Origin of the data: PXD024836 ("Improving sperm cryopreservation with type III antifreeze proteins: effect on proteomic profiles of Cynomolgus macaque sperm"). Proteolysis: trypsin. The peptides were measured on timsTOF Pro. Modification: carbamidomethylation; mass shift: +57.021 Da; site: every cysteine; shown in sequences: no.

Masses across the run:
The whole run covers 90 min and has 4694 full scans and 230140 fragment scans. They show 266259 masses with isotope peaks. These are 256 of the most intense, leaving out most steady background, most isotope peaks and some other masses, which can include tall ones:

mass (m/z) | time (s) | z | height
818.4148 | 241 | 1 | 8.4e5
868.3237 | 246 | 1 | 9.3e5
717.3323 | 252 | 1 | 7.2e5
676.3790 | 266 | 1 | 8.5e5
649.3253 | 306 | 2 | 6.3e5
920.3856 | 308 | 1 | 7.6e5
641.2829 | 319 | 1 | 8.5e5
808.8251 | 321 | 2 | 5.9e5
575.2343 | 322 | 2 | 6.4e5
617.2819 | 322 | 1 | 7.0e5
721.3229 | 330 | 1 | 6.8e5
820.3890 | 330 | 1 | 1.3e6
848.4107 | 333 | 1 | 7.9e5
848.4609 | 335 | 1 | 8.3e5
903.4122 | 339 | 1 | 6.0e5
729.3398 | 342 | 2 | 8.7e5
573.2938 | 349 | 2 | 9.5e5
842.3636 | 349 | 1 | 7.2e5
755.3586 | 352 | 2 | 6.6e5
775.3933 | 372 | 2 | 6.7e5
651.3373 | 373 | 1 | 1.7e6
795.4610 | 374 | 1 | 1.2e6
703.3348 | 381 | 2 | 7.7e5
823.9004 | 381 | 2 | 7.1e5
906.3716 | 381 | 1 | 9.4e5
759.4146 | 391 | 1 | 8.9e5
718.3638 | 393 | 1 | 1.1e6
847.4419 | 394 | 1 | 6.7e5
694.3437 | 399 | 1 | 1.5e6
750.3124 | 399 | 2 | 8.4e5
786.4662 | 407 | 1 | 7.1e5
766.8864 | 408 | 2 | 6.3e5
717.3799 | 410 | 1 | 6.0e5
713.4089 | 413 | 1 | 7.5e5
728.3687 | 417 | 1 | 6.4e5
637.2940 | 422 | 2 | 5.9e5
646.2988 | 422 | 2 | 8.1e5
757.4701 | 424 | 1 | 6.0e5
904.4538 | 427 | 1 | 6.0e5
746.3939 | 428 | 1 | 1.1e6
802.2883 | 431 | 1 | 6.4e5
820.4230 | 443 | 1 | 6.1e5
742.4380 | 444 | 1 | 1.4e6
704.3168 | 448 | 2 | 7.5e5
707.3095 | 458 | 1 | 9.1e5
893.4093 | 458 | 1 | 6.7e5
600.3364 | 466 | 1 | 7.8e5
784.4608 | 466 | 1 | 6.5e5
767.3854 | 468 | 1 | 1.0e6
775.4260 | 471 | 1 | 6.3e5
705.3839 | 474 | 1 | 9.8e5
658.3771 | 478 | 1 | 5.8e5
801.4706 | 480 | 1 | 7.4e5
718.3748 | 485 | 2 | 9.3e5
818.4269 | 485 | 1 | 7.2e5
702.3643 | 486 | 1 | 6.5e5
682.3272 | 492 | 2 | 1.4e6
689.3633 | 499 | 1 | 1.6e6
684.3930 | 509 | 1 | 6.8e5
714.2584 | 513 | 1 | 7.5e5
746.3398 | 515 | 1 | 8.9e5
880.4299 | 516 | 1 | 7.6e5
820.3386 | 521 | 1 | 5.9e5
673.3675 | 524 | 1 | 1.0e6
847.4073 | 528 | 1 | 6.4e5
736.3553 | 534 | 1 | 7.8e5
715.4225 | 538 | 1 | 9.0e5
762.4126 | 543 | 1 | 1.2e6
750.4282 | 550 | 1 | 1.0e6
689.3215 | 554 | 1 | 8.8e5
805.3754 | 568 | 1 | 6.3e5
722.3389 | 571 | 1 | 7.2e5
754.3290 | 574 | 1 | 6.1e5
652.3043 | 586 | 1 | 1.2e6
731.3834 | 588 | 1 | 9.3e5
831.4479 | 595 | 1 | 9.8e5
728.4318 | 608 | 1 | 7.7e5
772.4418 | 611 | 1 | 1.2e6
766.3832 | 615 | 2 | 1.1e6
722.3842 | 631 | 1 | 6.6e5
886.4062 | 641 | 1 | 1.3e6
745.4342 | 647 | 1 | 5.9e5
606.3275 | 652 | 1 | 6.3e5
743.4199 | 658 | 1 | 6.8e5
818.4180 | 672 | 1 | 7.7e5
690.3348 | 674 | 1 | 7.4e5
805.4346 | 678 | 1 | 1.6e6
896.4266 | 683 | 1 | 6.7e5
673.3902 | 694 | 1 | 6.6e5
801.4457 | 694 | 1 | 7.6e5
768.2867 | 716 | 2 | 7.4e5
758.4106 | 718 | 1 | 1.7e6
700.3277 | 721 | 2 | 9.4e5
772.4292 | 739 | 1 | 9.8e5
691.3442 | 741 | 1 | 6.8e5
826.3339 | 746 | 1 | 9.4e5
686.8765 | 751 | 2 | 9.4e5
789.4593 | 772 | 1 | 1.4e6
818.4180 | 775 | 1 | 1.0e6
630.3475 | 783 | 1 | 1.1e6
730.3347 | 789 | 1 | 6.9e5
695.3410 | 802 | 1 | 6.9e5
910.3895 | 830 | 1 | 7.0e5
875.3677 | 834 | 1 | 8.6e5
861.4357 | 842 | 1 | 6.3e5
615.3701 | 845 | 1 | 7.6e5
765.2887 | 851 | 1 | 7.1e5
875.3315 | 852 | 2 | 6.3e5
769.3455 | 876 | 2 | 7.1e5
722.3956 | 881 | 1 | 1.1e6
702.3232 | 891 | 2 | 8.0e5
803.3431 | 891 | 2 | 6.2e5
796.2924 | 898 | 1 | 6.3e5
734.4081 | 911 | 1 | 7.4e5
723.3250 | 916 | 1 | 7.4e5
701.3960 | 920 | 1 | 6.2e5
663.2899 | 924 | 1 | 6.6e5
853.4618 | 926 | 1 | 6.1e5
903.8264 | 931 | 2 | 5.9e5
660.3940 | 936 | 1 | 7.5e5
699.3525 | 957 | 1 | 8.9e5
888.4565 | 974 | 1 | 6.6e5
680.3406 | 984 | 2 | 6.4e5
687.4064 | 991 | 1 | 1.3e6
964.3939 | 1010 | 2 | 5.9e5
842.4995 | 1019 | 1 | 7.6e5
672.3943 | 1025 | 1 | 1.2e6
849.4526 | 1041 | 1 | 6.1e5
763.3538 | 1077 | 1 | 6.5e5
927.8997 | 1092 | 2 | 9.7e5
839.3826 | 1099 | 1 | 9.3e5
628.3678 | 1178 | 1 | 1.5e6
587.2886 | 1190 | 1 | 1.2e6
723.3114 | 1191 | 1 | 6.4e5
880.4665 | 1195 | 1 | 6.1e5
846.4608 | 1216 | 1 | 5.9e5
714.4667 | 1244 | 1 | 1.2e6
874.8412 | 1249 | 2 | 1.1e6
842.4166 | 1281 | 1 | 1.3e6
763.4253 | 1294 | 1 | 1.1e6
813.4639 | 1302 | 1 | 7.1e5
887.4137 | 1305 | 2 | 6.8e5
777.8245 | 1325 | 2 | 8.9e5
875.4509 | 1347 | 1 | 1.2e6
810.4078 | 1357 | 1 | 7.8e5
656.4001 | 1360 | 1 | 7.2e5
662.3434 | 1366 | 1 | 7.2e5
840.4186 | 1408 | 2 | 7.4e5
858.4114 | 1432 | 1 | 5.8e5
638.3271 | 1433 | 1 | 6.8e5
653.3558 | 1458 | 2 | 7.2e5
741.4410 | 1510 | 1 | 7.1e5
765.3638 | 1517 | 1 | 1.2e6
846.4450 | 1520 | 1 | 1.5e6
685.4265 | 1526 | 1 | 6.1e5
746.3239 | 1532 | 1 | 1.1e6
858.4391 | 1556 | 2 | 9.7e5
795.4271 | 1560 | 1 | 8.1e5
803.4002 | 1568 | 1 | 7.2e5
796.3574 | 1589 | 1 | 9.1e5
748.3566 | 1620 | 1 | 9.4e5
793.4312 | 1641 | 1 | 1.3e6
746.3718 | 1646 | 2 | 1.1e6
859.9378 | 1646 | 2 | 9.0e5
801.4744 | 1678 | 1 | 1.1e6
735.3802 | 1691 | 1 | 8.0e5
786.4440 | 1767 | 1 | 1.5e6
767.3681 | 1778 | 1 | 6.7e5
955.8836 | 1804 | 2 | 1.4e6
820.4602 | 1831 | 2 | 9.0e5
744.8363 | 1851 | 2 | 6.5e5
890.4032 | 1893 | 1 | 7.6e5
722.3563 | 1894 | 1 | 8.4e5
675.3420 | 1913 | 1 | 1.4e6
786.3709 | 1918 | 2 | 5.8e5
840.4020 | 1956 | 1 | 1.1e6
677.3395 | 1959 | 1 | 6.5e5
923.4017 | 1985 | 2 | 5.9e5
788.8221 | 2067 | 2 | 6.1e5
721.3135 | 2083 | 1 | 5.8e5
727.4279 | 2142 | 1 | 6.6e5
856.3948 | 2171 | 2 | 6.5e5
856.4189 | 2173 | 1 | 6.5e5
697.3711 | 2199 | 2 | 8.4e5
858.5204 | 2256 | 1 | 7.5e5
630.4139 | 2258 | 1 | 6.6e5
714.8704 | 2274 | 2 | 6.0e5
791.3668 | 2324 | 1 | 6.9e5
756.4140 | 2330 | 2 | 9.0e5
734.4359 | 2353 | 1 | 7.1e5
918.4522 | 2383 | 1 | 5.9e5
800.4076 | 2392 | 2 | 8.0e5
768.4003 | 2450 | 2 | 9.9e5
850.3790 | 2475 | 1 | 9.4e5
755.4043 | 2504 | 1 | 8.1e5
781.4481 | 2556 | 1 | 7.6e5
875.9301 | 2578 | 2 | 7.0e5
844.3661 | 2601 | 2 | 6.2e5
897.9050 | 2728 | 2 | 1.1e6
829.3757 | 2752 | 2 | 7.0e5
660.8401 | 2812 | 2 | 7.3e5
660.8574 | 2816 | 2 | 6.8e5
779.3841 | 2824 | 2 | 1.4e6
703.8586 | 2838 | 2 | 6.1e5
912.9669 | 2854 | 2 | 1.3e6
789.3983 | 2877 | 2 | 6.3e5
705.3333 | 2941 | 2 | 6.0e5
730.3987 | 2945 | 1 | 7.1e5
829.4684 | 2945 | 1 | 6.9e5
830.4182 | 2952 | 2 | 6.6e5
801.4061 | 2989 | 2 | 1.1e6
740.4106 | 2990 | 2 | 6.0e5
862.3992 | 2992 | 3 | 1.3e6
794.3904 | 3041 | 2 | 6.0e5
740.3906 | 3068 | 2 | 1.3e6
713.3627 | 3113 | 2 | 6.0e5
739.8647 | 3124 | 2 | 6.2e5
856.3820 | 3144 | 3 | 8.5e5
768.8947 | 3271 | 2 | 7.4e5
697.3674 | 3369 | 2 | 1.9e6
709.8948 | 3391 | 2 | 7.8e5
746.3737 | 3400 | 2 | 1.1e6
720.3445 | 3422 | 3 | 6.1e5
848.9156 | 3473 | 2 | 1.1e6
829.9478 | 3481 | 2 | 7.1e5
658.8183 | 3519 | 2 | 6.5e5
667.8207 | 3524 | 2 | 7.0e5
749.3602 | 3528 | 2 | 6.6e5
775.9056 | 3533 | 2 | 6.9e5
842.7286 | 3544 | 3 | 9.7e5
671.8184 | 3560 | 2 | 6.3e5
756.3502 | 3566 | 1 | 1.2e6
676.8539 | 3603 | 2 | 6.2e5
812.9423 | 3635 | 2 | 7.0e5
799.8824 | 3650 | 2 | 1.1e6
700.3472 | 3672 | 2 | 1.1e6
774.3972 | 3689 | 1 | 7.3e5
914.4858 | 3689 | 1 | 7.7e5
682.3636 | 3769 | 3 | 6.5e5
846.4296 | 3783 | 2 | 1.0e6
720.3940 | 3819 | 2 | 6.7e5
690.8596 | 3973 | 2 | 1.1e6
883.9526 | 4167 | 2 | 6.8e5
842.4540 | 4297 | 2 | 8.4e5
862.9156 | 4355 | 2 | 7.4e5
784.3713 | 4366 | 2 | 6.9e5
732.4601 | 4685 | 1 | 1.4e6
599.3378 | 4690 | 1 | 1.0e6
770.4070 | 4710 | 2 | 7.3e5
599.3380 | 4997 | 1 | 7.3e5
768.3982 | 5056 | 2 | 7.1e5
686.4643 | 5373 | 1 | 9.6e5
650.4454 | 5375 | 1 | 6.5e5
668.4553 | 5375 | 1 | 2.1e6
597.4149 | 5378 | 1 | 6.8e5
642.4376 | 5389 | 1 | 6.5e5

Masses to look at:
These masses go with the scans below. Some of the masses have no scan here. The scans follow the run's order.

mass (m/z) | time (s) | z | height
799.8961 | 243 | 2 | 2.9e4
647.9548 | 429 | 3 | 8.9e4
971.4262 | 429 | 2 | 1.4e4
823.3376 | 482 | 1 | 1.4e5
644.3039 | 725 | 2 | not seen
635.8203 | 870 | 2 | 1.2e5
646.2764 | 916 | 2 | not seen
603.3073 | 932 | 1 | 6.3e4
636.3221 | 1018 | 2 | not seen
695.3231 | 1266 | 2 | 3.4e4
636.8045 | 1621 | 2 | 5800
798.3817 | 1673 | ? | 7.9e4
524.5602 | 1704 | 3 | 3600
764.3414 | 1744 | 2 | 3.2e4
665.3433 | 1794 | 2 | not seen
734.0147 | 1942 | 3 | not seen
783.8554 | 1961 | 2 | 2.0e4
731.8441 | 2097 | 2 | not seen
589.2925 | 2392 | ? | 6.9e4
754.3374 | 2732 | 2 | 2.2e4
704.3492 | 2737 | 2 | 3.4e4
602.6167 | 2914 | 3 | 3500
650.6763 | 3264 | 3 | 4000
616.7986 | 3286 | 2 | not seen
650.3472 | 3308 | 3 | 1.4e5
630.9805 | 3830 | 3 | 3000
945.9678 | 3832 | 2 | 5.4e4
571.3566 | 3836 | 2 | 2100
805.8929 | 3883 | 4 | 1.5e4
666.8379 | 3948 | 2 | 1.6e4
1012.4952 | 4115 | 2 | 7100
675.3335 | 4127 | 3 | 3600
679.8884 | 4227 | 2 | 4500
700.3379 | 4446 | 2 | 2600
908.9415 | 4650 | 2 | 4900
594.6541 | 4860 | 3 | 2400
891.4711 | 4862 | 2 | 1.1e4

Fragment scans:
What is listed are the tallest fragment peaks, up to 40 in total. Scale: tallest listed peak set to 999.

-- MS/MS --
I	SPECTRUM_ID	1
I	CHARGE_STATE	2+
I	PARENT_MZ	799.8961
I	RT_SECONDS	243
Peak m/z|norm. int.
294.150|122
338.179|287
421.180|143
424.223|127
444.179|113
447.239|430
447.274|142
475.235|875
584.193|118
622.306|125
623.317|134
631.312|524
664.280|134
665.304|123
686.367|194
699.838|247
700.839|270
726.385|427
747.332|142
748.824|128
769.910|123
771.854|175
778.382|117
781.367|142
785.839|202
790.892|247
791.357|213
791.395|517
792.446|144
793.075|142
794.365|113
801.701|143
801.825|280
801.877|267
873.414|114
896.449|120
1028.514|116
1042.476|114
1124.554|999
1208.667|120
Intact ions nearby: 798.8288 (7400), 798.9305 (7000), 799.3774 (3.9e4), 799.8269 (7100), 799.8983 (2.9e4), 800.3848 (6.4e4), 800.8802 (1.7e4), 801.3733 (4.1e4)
Interpreted peaks:
mz,ion
338.179,b3
447.239,a4
475.235,b4
622.306,y11-18^2
631.312,y11^2
699.838,y12^2
726.385,y6
790.892,precursor-18^2
791.395,precursor-17^2
873.414,b8
1124.554,y10
ID: VTHHPVSDHEATLR (90%)

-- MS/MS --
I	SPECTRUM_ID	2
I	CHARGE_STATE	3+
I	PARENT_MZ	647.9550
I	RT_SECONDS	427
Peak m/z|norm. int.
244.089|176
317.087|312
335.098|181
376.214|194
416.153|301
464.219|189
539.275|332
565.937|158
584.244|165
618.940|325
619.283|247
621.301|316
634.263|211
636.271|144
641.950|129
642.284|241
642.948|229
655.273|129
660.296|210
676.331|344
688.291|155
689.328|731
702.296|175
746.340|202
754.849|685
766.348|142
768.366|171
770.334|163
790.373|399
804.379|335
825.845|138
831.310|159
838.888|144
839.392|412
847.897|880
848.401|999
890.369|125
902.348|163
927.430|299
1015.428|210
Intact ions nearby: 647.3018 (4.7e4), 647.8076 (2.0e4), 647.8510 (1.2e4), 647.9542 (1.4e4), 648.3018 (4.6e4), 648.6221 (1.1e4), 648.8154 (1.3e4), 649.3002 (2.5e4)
Interpreted peaks:
mz,ion
317.087,b3-18
335.098,b3
376.214,y3
416.153,b7^2
464.219,y7^2
539.275,y4
618.940,y15^3
641.950,precursor-18^3
642.284,precursor-17^3
676.331,y5
689.328,y11^2
702.296,b12^2
746.340,y12-17^2
754.849,y12^2
790.373,y6
804.379,y13^2
831.310,b7
838.888,y14-18^2
839.392,y14-17^2
847.897,y14^2
848.401,y14^2 isotope
902.348,b8
927.430,y7
1015.428,b9
ID: SCSVMHEALHNHYTQK (99%)

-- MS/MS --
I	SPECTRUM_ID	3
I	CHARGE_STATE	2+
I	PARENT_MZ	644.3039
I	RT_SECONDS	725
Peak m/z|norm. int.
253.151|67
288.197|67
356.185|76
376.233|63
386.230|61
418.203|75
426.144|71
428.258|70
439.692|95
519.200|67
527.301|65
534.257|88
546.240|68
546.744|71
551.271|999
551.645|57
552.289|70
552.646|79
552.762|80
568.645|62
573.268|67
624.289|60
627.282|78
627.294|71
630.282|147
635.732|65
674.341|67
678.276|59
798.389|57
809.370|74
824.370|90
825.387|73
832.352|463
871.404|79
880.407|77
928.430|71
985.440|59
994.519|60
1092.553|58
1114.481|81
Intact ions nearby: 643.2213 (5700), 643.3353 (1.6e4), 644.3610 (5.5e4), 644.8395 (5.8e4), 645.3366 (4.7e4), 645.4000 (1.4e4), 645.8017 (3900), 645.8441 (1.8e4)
Interpreted peaks:
mz,ion
418.203,y3
551.271,y9^2
678.276,y5
832.352,y7
ID: ADIRPGMENER (40%)

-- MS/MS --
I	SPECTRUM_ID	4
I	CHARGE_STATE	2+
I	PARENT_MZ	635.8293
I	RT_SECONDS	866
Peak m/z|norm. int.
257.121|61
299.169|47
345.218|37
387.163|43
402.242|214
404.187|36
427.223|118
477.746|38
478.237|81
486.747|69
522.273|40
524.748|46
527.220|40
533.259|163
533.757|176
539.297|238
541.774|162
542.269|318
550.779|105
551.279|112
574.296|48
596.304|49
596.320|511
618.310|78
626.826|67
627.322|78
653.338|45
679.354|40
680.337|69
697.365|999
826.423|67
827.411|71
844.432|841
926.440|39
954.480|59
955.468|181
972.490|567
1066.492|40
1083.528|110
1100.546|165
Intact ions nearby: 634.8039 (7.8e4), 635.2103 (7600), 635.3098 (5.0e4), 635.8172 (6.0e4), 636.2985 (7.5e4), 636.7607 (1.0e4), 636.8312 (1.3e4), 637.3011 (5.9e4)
Interpreted peaks:
mz,ion
257.121,internal QQ
299.169,b3
345.218,y3
402.242,y4
404.187,internal QQF
427.223,b4
477.746,y9-18^2
478.237,y9-17^2
486.747,y9^2
522.273,y5-17
539.297,y5
541.774,y10-18^2
542.269,y10-17^2
550.779,y10^2
551.279,y10^2 isotope
574.296,b5
596.320,y6
626.826,precursor-18^2
627.322,precursor-17^2
679.354,y7-18
680.337,y7-17
697.365,y7
826.423,y8-18
827.411,y8-17
844.432,y8
926.440,b9
954.480,y9-18
955.468,y9-17
972.490,y9
1083.528,y10-17
1100.546,y10
ID: GLQQFTGHGGLR (99%)

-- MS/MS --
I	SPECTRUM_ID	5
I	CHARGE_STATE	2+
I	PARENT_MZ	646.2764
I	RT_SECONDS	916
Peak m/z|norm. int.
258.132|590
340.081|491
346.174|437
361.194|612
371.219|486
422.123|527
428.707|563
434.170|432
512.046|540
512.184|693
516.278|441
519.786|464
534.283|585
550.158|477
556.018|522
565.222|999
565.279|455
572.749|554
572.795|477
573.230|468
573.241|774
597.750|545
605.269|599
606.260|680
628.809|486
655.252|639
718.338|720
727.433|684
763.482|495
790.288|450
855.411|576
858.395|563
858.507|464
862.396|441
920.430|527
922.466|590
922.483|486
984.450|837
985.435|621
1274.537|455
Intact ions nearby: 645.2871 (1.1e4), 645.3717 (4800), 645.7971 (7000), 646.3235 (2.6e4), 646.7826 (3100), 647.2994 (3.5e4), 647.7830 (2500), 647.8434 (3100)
Interpreted peaks:
mz,ion
361.194,y2
572.749,y8^2
605.269,y4
718.338,y5
855.411,y6
984.450,y7
ID: FCEHIDEWR (99%)

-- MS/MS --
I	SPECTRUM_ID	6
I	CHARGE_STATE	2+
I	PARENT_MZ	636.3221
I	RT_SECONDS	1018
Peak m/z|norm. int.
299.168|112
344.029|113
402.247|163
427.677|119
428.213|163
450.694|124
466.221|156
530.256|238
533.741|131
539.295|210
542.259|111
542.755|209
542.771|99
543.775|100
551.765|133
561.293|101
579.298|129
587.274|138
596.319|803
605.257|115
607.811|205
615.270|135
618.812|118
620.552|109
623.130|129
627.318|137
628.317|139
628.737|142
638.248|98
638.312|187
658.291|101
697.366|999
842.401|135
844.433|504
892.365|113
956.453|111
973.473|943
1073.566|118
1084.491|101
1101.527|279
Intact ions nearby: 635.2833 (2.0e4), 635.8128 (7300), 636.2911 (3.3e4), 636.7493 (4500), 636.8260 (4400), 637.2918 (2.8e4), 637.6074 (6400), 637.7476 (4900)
Compared with scan 4, this peptide measures about 0.99 Da heavier. Recurring here: scan 4's b3, y5, y6, y7 and y8. Moved by the same mass: that scan's b4 to 428.213, y9 to 973.473, y10 to 1101.527.
Interpreted peaks:
mz,ion
299.168,b3
428.213,b4
539.295,y5
542.259,y10-18^2
542.755,y10-17^2
579.298,y6-17
596.319,y6
607.811,y11^2
627.318,precursor-18^2
697.366,y7
844.433,y8
956.453,y9-17
973.473,y9
1101.527,y10
ID: GLQQ[+0.9840]FTGHGGLR (99%)

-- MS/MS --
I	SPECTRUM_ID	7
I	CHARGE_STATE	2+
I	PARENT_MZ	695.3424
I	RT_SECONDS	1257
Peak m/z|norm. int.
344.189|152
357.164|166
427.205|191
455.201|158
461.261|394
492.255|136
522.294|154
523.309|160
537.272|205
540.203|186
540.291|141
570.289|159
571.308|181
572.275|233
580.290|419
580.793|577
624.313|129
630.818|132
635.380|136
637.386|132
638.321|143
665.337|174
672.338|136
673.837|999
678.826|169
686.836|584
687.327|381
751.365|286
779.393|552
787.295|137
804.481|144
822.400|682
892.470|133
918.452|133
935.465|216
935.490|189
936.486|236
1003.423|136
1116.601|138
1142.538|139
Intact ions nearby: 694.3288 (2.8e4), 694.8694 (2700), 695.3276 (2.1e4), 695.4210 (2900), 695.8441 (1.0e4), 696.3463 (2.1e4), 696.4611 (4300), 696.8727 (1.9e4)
Interpreted peaks:
mz,ion
427.205,a4
455.201,b4
580.290,y9^2
580.793,y9^2 isotope
686.836,precursor-17^2
751.365,y5
822.400,y6
918.452,y7-17
935.490,y7
1142.538,y9-17
ID: MVSHLAEEFK[+43.0058]R (35%)

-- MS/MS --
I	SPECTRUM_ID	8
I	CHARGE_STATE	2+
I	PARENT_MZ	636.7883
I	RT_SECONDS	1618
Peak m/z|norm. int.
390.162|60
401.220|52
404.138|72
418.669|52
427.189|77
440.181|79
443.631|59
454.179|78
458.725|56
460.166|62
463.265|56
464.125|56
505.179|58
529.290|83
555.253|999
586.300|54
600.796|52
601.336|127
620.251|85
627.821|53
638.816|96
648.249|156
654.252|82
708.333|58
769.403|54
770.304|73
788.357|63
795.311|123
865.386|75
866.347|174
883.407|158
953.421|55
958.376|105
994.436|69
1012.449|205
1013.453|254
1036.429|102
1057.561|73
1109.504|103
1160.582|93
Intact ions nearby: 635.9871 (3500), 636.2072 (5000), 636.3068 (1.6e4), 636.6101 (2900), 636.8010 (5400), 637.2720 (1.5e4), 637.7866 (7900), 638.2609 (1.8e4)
Interpreted peaks:
mz,ion
390.162,b3
555.253,y9^2
795.311,internal PEEYEF
865.386,y7-18
883.407,y7
958.376,b7
994.436,y8-18
1012.449,y8
1013.453,y8 isotope
1109.504,y9
ID: YPEEYEFAPK (70%)

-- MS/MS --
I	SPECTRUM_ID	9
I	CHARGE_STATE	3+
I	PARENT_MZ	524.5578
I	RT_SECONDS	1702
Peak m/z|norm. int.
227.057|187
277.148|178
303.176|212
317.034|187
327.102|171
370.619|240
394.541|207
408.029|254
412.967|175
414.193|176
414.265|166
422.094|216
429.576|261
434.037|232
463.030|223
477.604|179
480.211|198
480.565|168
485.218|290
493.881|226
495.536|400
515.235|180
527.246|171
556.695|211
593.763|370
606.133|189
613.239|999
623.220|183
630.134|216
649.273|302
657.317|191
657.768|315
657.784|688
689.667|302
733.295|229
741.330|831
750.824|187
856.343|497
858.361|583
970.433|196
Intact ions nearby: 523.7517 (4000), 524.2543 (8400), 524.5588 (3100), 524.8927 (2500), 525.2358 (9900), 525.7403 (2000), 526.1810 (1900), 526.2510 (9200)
Interpreted peaks:
mz,ion
613.239,y4
649.273,y10-17^2
657.784,y10^2
741.330,y5
750.824,y11^2
ID: AWEDTLDKYCDR (90%)

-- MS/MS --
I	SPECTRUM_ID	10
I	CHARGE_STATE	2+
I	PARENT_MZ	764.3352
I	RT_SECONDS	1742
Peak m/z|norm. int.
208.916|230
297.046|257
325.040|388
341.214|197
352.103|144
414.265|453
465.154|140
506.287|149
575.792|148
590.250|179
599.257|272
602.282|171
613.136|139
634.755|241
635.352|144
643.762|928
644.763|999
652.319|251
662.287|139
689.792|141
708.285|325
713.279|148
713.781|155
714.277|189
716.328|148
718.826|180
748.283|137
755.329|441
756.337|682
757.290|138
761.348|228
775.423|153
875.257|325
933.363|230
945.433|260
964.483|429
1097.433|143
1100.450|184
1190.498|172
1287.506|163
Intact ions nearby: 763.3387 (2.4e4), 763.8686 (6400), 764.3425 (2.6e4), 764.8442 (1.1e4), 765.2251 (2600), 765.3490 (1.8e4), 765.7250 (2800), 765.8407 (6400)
Interpreted peaks:
mz,ion
652.319,y6
713.279,b6
755.329,precursor-18^2
933.363,b8
1190.498,y10
ID: HSIMDEYGYEVGK (50%)

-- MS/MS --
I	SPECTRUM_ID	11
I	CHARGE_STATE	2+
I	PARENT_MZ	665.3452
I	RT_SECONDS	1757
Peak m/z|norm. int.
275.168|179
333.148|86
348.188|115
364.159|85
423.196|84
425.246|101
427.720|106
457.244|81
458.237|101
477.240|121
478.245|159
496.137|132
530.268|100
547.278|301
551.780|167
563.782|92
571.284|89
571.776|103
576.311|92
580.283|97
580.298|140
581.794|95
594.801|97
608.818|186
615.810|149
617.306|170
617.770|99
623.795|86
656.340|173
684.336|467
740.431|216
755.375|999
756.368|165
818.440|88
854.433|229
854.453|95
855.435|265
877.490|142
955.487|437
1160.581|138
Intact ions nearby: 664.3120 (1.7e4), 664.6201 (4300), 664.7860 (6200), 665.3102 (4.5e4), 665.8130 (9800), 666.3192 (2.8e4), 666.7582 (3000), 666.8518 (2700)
Interpreted peaks:
mz,ion
348.188,internal FTV
423.196,internal VAHD
427.720,y8^2
458.237,b5-18
478.245,y9^2
547.278,y5
551.780,y10^2
571.284,y11-18^2
571.776,y11-17^2
580.298,y11^2
615.810,y12^2
656.340,precursor-18^2
684.336,y6
755.375,y7
854.453,y8
955.487,y9
ID: VAGFTVAHDVSAR (99%)

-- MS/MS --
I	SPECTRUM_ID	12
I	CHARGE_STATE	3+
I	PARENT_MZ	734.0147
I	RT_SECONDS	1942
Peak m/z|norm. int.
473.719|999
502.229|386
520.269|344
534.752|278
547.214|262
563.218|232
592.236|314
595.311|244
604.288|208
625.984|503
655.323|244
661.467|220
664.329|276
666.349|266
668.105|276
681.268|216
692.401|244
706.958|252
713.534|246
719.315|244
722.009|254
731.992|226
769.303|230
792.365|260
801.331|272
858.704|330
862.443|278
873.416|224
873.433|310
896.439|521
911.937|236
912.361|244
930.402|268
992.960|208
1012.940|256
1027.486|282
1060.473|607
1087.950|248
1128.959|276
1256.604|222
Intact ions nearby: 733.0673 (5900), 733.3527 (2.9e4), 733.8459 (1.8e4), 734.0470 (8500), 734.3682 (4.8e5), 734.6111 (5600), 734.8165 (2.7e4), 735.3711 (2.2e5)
Interpreted peaks:
mz,ion
473.719,y8^2
502.229,y9^2
595.311,b6
666.349,b7
792.365,y6
896.439,b9
1027.486,b10
1060.473,y10
ID: TAIHTAATEMLGGPGIESQCR (90%)

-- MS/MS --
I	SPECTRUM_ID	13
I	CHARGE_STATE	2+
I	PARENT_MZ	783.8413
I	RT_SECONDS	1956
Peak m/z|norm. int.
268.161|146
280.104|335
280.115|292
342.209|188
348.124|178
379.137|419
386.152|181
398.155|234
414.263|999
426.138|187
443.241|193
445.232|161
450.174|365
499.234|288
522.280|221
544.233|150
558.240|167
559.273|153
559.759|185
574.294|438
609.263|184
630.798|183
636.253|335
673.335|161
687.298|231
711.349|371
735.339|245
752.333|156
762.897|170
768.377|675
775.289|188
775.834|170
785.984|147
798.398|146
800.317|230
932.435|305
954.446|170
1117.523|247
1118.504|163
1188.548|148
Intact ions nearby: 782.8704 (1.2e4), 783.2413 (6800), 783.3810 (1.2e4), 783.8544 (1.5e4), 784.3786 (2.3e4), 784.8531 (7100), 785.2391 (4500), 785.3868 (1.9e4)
Interpreted peaks:
mz,ion
268.161,internal PGL
280.115,a2
379.137,b3
414.263,y4
450.174,b4
559.273,y9^2
574.294,y5
636.253,b5
711.349,y6
768.377,y7
1117.523,y9
1188.548,y10
ID: CFAAWYGHCPGLK (99%)

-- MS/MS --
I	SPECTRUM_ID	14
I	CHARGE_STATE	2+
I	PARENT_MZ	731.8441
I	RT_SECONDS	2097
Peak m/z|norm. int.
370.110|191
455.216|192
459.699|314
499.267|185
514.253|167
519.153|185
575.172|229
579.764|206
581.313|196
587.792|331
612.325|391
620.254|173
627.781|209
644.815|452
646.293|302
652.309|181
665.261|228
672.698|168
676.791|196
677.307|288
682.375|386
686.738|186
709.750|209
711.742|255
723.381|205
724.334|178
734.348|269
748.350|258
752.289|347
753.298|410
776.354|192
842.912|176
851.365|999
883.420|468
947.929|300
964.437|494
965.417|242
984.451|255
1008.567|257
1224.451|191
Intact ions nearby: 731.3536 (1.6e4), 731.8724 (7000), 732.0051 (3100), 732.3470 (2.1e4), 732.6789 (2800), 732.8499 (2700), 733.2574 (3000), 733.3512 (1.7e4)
Interpreted peaks:
mz,ion
587.792,y10^2
612.325,b6
644.815,y11^2
665.261,y5
752.289,y6
851.365,y7
964.437,y8
ID: SSNPIIVSCGWDK (99%)

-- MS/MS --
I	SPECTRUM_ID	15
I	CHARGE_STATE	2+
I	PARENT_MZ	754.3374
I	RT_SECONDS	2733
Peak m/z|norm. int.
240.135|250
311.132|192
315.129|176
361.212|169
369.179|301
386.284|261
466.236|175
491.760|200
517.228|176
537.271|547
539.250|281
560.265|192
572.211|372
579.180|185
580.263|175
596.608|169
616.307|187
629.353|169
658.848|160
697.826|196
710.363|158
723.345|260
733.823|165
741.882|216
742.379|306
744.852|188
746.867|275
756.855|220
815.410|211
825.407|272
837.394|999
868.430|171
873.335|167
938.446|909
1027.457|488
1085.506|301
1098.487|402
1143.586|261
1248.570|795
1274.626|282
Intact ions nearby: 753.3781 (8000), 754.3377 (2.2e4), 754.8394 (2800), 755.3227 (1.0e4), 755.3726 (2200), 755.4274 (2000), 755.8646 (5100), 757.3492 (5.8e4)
Interpreted peaks:
mz,ion
466.236,y3
537.271,y4
572.211,internal CYFT
723.345,y5
837.394,y6
938.446,y7
1085.506,y8
1248.570,y9
ID: VCYFTNWAQYR (99%)

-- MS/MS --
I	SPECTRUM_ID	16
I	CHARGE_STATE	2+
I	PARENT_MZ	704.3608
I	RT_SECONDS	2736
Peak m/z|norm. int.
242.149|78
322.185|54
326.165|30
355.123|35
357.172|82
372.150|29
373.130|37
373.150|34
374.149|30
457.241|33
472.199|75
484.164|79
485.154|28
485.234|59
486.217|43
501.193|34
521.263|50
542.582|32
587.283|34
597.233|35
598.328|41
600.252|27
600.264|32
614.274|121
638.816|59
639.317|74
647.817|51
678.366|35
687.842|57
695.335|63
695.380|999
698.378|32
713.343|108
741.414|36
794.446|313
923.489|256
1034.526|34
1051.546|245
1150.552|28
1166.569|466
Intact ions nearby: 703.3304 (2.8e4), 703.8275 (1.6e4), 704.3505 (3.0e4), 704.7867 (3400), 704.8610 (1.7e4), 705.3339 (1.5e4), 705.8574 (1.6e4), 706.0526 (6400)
Interpreted peaks:
mz,ion
242.149,b2
322.185,y2
326.165,internal EVP
355.123,internal DQE-18
357.172,b3
372.150,internal QDQ
373.130,internal DQE
472.199,internal DQEV
485.234,b4
598.328,y4
614.274,b5
638.816,y10-18^2
639.317,y10-18^2 isotope
647.817,y10^2
695.335,b6-18
695.380,y5
713.343,b6
794.446,y6
923.489,y7
1034.526,y8-17
1051.546,y8
1166.569,y9
ID: IQDQEVPYIFR (99%)

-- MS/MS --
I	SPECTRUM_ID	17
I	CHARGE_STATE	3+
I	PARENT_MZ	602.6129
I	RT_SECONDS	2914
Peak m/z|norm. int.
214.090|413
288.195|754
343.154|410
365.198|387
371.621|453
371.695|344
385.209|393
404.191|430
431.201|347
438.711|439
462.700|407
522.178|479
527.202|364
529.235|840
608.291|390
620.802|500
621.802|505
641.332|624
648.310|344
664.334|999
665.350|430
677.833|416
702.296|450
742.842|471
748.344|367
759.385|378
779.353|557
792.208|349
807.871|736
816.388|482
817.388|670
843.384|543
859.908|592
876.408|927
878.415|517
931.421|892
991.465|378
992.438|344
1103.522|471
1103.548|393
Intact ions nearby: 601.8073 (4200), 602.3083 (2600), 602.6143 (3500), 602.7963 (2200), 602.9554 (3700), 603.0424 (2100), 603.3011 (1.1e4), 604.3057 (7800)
Interpreted peaks:
mz,ion
343.154,b6-18^2
385.209,y3-18
438.711,y7^2
529.235,internal DYLH
620.802,y10^2
664.334,y5
702.296,b12^2
779.353,y6
807.871,b14-17^2
816.388,b7
859.908,y14^2
876.408,y7
1103.548,y9
ID: SSDYLHLNPDNFDIR (99%)

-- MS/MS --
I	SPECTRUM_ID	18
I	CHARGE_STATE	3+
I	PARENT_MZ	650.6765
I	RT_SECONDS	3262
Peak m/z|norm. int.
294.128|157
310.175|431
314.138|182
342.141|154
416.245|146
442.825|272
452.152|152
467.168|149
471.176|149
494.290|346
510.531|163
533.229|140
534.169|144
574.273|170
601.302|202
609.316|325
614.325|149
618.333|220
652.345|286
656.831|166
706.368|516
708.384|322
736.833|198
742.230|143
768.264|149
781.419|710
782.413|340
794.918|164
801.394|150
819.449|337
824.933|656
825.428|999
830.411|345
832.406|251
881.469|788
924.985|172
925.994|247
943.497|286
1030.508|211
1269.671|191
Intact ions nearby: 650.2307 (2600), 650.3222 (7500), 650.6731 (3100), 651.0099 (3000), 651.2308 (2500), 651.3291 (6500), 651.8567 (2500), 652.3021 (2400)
Interpreted peaks:
mz,ion
310.175,y2
494.290,y4
609.316,y5
706.368,y6
781.419,y13^2
819.449,y7
824.933,y14^2
825.428,y14^2 isotope
881.469,y15^2
924.985,y16^2
ID: TSLSFLNRPDLPN[+0.9840]LAYK (98%)

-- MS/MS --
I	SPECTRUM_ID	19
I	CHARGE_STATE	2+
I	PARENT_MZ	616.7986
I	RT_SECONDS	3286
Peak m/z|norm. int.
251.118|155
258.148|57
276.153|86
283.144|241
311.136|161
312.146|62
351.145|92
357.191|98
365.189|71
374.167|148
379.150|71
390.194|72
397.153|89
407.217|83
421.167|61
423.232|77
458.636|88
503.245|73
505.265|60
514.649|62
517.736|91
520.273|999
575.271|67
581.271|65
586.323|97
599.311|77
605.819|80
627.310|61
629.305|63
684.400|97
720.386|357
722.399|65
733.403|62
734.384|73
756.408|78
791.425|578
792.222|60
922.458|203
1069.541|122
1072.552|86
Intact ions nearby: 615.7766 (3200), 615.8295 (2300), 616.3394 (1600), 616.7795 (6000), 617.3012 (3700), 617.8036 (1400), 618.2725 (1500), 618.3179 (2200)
Interpreted peaks:
mz,ion
258.148,y2-18
276.153,y2
283.144,a2
311.136,b2
374.167,internal PFE
503.245,y4-17
520.273,y4
720.386,y6
791.425,y7
922.458,y8
1069.541,y9
ID: YFMASLPFEK (99%)

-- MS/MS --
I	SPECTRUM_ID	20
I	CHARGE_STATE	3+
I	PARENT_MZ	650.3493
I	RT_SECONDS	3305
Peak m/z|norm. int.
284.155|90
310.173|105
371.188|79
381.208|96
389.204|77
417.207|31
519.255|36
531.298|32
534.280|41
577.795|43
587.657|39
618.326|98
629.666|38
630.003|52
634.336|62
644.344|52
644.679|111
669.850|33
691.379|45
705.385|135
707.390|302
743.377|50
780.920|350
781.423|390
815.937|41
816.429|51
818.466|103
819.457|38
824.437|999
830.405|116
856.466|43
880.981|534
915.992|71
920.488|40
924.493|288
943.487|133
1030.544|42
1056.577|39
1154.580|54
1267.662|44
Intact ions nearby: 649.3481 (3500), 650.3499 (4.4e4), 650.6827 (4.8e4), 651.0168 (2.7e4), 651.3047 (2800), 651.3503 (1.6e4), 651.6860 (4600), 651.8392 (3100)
Compared with scan 18, the neutral mass is about 0.98 Da lighter. The peaks in common include that scan's y2. Moved by the same mass, divided by the ion's charge: that scan's y6 to 705.385, y7 to 818.466, y13^2 to 780.920, y14^2 to 824.437, y15^2 to 880.981.
Interpreted peaks:
mz,ion
284.155,b3-18
310.173,y2
371.188,b4-18
381.208,y3
531.298,internal FLNR
587.657,y15^3
644.344,precursor-18^3
644.679,precursor-18^3 isotope
705.385,y6
707.390,y12^2
780.920,y13^2
781.423,y13^2 isotope
818.466,y7
824.437,y14^2
880.981,y15^2
924.493,y16^2
1030.544,y9
ID: TSLSFLNRPDLPNLAYK (99%)

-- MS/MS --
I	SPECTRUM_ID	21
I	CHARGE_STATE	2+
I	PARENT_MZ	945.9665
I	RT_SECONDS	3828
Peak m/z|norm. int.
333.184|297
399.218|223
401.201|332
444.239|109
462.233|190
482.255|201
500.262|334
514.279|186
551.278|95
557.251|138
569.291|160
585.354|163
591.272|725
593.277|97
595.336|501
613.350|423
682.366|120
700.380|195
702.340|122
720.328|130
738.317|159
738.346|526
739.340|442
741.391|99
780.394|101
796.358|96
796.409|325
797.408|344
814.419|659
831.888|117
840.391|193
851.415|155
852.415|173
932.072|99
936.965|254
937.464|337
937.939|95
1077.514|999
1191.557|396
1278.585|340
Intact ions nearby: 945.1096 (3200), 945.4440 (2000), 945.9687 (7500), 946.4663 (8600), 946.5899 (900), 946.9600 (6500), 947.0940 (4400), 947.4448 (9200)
Interpreted peaks:
mz,ion
333.184,y2
399.218,b4
401.201,internal ADTL
462.233,y3
482.255,b5-18
500.262,b5
585.354,a6
591.272,y4
595.336,b6-18
613.350,b6
682.366,b7-18
700.380,b7
720.328,y5-18
738.346,y5
796.409,b8-18
797.408,b8-17
814.419,b8
851.415,y6
936.965,precursor-18^2
937.464,precursor-17^2
1077.514,y8
1191.557,y9
1278.585,y10
ID: IVADTLSNPELFEEWK (99%)

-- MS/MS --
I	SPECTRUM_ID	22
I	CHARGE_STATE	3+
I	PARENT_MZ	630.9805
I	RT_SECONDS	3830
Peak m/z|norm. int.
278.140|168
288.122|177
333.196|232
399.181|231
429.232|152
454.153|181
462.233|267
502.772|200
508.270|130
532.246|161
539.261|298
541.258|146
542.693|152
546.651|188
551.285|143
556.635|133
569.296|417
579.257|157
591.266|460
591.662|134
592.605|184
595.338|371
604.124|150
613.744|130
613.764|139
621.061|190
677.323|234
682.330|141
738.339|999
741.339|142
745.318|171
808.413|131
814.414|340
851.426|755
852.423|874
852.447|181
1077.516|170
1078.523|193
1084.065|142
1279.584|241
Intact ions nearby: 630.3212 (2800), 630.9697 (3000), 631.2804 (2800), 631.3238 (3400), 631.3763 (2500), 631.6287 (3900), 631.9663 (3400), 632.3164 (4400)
The same neutral mass as scan 21, in a different charge state and at about the same time. Recurring here: that scan's b8, y3, y4, y5, y6 and y8.
Interpreted peaks:
mz,ion
333.196,y2
462.233,y3
539.261,y8^2
591.266,y4
595.338,b6-18
738.339,y5
814.414,b8
851.426,y6
1077.516,y8
1078.523,y8 isotope
ID: IVADTLSNPELFEEWK (90%)

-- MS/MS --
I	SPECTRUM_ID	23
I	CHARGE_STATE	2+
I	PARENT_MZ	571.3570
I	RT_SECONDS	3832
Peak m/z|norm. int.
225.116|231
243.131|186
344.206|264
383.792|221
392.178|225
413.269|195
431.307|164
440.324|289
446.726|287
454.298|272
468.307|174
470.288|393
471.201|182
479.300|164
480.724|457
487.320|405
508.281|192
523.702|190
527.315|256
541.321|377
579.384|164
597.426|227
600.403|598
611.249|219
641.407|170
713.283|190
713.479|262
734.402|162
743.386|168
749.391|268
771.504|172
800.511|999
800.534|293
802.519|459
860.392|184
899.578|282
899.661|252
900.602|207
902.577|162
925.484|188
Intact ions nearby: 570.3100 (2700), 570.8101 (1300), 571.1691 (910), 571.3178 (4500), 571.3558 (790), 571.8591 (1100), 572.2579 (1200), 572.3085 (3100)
Interpreted peaks:
mz,ion
243.131,b2
470.288,y4-17
487.320,y4
600.403,y5
713.479,y6
800.534,y7
899.578,y8
ID: ELVSLIQVLK (95%)

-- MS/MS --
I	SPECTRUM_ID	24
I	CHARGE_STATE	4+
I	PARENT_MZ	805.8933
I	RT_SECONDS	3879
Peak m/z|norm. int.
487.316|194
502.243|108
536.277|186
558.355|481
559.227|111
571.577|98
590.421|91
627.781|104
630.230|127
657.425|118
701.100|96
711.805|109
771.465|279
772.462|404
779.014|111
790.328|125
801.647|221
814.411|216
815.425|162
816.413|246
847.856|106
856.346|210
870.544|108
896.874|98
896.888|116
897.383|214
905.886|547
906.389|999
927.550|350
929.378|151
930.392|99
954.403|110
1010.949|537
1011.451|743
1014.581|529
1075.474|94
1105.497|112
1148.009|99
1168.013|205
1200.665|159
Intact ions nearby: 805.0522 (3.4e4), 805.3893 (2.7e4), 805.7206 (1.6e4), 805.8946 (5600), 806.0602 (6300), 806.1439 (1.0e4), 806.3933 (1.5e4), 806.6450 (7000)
Interpreted peaks:
mz,ion
487.316,y5
558.355,y6
630.230,b6
657.425,y7
711.805,b13^2
771.465,y8
801.647,precursor-17^4
856.346,b16^2
870.544,y9
896.888,b17-18^2
897.383,b17-18^2 isotope
905.886,b17^2
906.389,b17^2 isotope
927.550,y10
929.378,b8
954.403,b18^2
1010.949,b19^2
1011.451,b19^2 isotope
1014.581,y11
1200.665,y12
ID: STSCHGWIIGEHGDSSVPLWSGVNVAGVALK (90%)

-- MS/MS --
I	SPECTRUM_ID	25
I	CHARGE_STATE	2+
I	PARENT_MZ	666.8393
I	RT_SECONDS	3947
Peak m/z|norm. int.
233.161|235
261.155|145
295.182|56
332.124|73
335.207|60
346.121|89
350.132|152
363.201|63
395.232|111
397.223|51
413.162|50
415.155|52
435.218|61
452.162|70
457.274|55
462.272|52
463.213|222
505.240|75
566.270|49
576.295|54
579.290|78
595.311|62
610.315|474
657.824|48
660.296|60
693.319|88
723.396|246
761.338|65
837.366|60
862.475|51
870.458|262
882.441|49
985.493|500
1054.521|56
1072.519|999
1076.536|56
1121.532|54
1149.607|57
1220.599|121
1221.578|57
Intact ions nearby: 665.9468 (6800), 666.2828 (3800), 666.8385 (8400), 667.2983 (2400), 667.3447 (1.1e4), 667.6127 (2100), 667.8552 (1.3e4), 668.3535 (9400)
Interpreted peaks:
mz,ion
233.161,a2
261.155,b2
350.132,internal FSD
395.232,y3
435.218,a4
463.213,b4
610.315,y5
657.824,precursor-18^2
723.396,y6
870.458,y7
985.493,y8
1054.521,y9-18
1072.519,y9
ID: LFSDFLSQTFK (99%)

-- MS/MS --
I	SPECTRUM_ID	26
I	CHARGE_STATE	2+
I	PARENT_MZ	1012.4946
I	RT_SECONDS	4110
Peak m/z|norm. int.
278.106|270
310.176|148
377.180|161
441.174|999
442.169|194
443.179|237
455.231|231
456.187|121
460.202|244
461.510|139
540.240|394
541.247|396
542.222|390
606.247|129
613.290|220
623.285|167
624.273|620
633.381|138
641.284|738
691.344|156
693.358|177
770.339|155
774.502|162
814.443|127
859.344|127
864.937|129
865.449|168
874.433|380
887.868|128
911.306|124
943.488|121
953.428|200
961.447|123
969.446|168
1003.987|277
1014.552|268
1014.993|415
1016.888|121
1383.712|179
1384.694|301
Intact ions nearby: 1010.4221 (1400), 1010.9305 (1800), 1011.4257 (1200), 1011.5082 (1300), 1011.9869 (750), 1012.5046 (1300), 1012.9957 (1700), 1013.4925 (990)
Interpreted peaks:
mz,ion
310.176,y2
377.180,internal NYV
441.174,b3
540.240,b4
613.290,a5
623.285,b5-18
624.273,b5-17
641.284,b5
864.937,y15-18^2
953.428,b8
1003.987,precursor-17^2
1383.712,y12
ID: YNYVTPTNYLELVSGYK (90%)

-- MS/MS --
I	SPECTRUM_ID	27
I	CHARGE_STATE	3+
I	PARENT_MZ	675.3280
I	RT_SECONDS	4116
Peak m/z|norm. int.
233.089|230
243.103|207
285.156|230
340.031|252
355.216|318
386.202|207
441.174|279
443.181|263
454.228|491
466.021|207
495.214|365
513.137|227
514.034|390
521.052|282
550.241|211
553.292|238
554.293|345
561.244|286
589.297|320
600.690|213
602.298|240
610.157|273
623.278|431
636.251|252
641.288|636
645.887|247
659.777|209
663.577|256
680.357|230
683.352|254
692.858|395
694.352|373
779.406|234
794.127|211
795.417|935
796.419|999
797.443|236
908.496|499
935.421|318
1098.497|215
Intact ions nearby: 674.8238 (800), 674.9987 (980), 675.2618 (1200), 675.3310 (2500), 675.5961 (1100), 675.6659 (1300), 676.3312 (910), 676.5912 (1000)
Interpreted peaks:
mz,ion
441.174,b3
454.228,y4
553.292,y5
623.278,b5-18
641.288,b5
683.352,y12-18^2
795.417,y7
908.496,y8
935.421,b8-18
ID: YNYVTPTNYLELVSGYK (90%)

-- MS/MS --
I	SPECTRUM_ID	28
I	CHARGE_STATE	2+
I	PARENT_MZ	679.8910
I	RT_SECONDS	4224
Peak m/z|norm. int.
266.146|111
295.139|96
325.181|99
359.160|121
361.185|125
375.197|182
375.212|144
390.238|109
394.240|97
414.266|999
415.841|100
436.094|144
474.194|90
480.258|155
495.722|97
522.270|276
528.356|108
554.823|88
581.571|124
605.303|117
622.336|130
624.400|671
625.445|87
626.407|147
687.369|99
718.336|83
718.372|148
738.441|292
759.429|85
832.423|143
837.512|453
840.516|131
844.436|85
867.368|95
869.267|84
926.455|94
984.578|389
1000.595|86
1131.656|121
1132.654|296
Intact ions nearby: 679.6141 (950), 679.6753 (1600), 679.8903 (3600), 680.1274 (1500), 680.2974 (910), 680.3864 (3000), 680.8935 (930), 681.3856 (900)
Interpreted peaks:
mz,ion
295.139,internal FF
325.181,internal NPI
361.185,internal FVN
375.197,b3
414.266,y4
522.270,b4
624.400,y6
718.336,b6-17
738.441,y7
832.423,b7
837.512,y8
984.578,y9
1131.656,y10
ID: NLFFVNPIPLGK (99%)

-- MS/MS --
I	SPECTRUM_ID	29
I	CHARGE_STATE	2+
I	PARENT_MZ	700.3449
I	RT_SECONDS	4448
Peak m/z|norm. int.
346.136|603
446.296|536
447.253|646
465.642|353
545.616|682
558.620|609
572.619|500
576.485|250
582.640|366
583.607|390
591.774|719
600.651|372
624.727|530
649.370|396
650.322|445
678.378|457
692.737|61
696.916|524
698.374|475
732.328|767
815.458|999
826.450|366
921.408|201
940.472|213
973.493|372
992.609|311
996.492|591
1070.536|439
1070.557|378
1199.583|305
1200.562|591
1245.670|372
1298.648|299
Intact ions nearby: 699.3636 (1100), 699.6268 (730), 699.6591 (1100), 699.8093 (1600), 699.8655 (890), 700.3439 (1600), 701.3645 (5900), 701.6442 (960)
Interpreted peaks:
mz,ion
591.774,y10-17^2
973.493,y8
996.492,b9
1070.557,y9
1199.583,y10
ID: SLEPPEELTQTR (65%)

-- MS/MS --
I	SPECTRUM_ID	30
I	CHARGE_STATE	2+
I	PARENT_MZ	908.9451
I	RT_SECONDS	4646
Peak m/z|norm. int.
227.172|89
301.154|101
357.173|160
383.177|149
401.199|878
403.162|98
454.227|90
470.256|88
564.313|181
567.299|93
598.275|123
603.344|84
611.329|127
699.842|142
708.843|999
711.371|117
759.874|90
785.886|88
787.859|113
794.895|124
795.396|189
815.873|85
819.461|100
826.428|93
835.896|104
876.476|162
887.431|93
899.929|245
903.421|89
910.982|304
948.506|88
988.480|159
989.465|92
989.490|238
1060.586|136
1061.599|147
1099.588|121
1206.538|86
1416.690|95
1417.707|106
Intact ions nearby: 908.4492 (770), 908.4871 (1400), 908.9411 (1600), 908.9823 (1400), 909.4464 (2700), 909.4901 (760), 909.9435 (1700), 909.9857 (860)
Interpreted peaks:
mz,ion
401.199,b4
564.313,y4
611.329,b6
699.842,y11-18^2
708.843,y11^2
711.371,y5
785.886,y13-18^2
794.895,y13^2
795.396,y13^2 isotope
899.929,precursor-18^2
988.480,y7
1206.538,y9
1416.690,y11
ID: VEATPLSMYNFFIER (90%)

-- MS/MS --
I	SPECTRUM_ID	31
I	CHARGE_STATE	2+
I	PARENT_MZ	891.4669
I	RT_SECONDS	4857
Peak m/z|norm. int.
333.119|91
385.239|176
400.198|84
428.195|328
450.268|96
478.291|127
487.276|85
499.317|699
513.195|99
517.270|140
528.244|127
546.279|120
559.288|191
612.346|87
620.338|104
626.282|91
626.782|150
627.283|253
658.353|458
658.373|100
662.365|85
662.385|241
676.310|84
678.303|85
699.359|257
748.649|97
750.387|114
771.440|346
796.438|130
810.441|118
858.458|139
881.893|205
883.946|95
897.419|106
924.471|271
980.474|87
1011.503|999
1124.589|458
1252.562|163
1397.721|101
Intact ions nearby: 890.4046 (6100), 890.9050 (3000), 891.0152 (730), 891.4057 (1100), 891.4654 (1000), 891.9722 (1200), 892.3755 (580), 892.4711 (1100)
Interpreted peaks:
mz,ion
385.239,b4
499.317,y5
513.195,internal SDFY
658.353,b6
662.385,y6
699.359,y12^2
771.440,b7
796.438,y14-18^2
858.458,b8
924.471,y8
1011.503,y9
1124.589,y10
1397.721,y12
ID: ATLVCLISDFYPGVVK (90%)

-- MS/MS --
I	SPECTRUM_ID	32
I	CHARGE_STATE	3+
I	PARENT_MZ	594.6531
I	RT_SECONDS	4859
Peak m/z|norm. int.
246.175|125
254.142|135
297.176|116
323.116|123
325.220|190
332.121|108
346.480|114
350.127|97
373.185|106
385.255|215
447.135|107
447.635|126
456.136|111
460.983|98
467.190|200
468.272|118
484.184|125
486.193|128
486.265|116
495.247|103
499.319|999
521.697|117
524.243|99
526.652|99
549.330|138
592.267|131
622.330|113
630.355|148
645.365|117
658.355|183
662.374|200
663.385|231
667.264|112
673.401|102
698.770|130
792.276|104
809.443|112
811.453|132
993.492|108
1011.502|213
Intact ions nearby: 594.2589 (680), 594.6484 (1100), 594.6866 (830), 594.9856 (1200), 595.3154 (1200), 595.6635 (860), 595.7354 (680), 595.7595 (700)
The same neutral mass as scan 31, in a different charge state and at about the same time. Shared peaks include that scan's b6, y5, y6 and y9.
Interpreted peaks:
mz,ion
246.175,y2
373.185,internal LVC
486.265,internal LVCL
499.319,y5
630.355,a6
645.365,y6-17
658.355,b6
662.374,y6
809.443,y7
993.492,y9-18
1011.502,y9
ID: ATLVCLISDFYPGVVK (90%)

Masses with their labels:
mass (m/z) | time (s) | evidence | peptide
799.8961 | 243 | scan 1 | VTHHPVSDHEATLR
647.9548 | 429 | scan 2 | SCSVMHEALHNHYTQK
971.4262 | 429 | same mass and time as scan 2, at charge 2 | SCSVMHEALHNHYTQK
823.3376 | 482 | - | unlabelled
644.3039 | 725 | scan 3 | ADIRPGMENER (only a guess)
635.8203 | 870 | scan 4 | GLQQFTGHGGLR
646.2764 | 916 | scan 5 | FCEHIDEWR
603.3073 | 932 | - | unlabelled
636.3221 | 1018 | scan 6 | GLQQ[+0.9840]FTGHGGLR
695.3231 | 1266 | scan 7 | MVSHLAEEFK[+43.0058]R (only a guess)
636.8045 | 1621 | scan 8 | YPEEYEFAPK (uncertain)
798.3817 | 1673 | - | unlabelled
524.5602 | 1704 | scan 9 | AWEDTLDKYCDR
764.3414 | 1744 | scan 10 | HSIMDEYGYEVGK (only a guess)
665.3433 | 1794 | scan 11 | VAGFTVAHDVSAR
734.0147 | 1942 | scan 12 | TAIHTAATEMLGGPGIESQCR
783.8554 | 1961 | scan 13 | CFAAWYGHCPGLK
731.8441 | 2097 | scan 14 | SSNPIIVSCGWDK
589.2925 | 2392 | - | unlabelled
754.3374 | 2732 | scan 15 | VCYFTNWAQYR
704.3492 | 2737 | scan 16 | IQDQEVPYIFR
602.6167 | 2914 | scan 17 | SSDYLHLNPDNFDIR
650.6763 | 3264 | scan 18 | TSLSFLNRPDLPN[+0.9840]LAYK
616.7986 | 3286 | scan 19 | YFMASLPFEK
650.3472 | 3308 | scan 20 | TSLSFLNRPDLPNLAYK
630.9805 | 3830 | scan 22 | IVADTLSNPELFEEWK
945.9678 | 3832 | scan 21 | IVADTLSNPELFEEWK
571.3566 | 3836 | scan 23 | ELVSLIQVLK
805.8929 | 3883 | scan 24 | STSCHGWIIGEHGDSSVPLWSGVNVAGVALK
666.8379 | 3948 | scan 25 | LFSDFLSQTFK
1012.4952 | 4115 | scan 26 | YNYVTPTNYLELVSGYK
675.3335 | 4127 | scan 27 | YNYVTPTNYLELVSGYK
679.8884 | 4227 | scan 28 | NLFFVNPIPLGK
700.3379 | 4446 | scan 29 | SLEPPEELTQTR (uncertain)
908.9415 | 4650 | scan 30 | VEATPLSMYNFFIER
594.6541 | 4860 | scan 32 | ATLVCLISDFYPGVVK
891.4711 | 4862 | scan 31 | ATLVCLISDFYPGVVK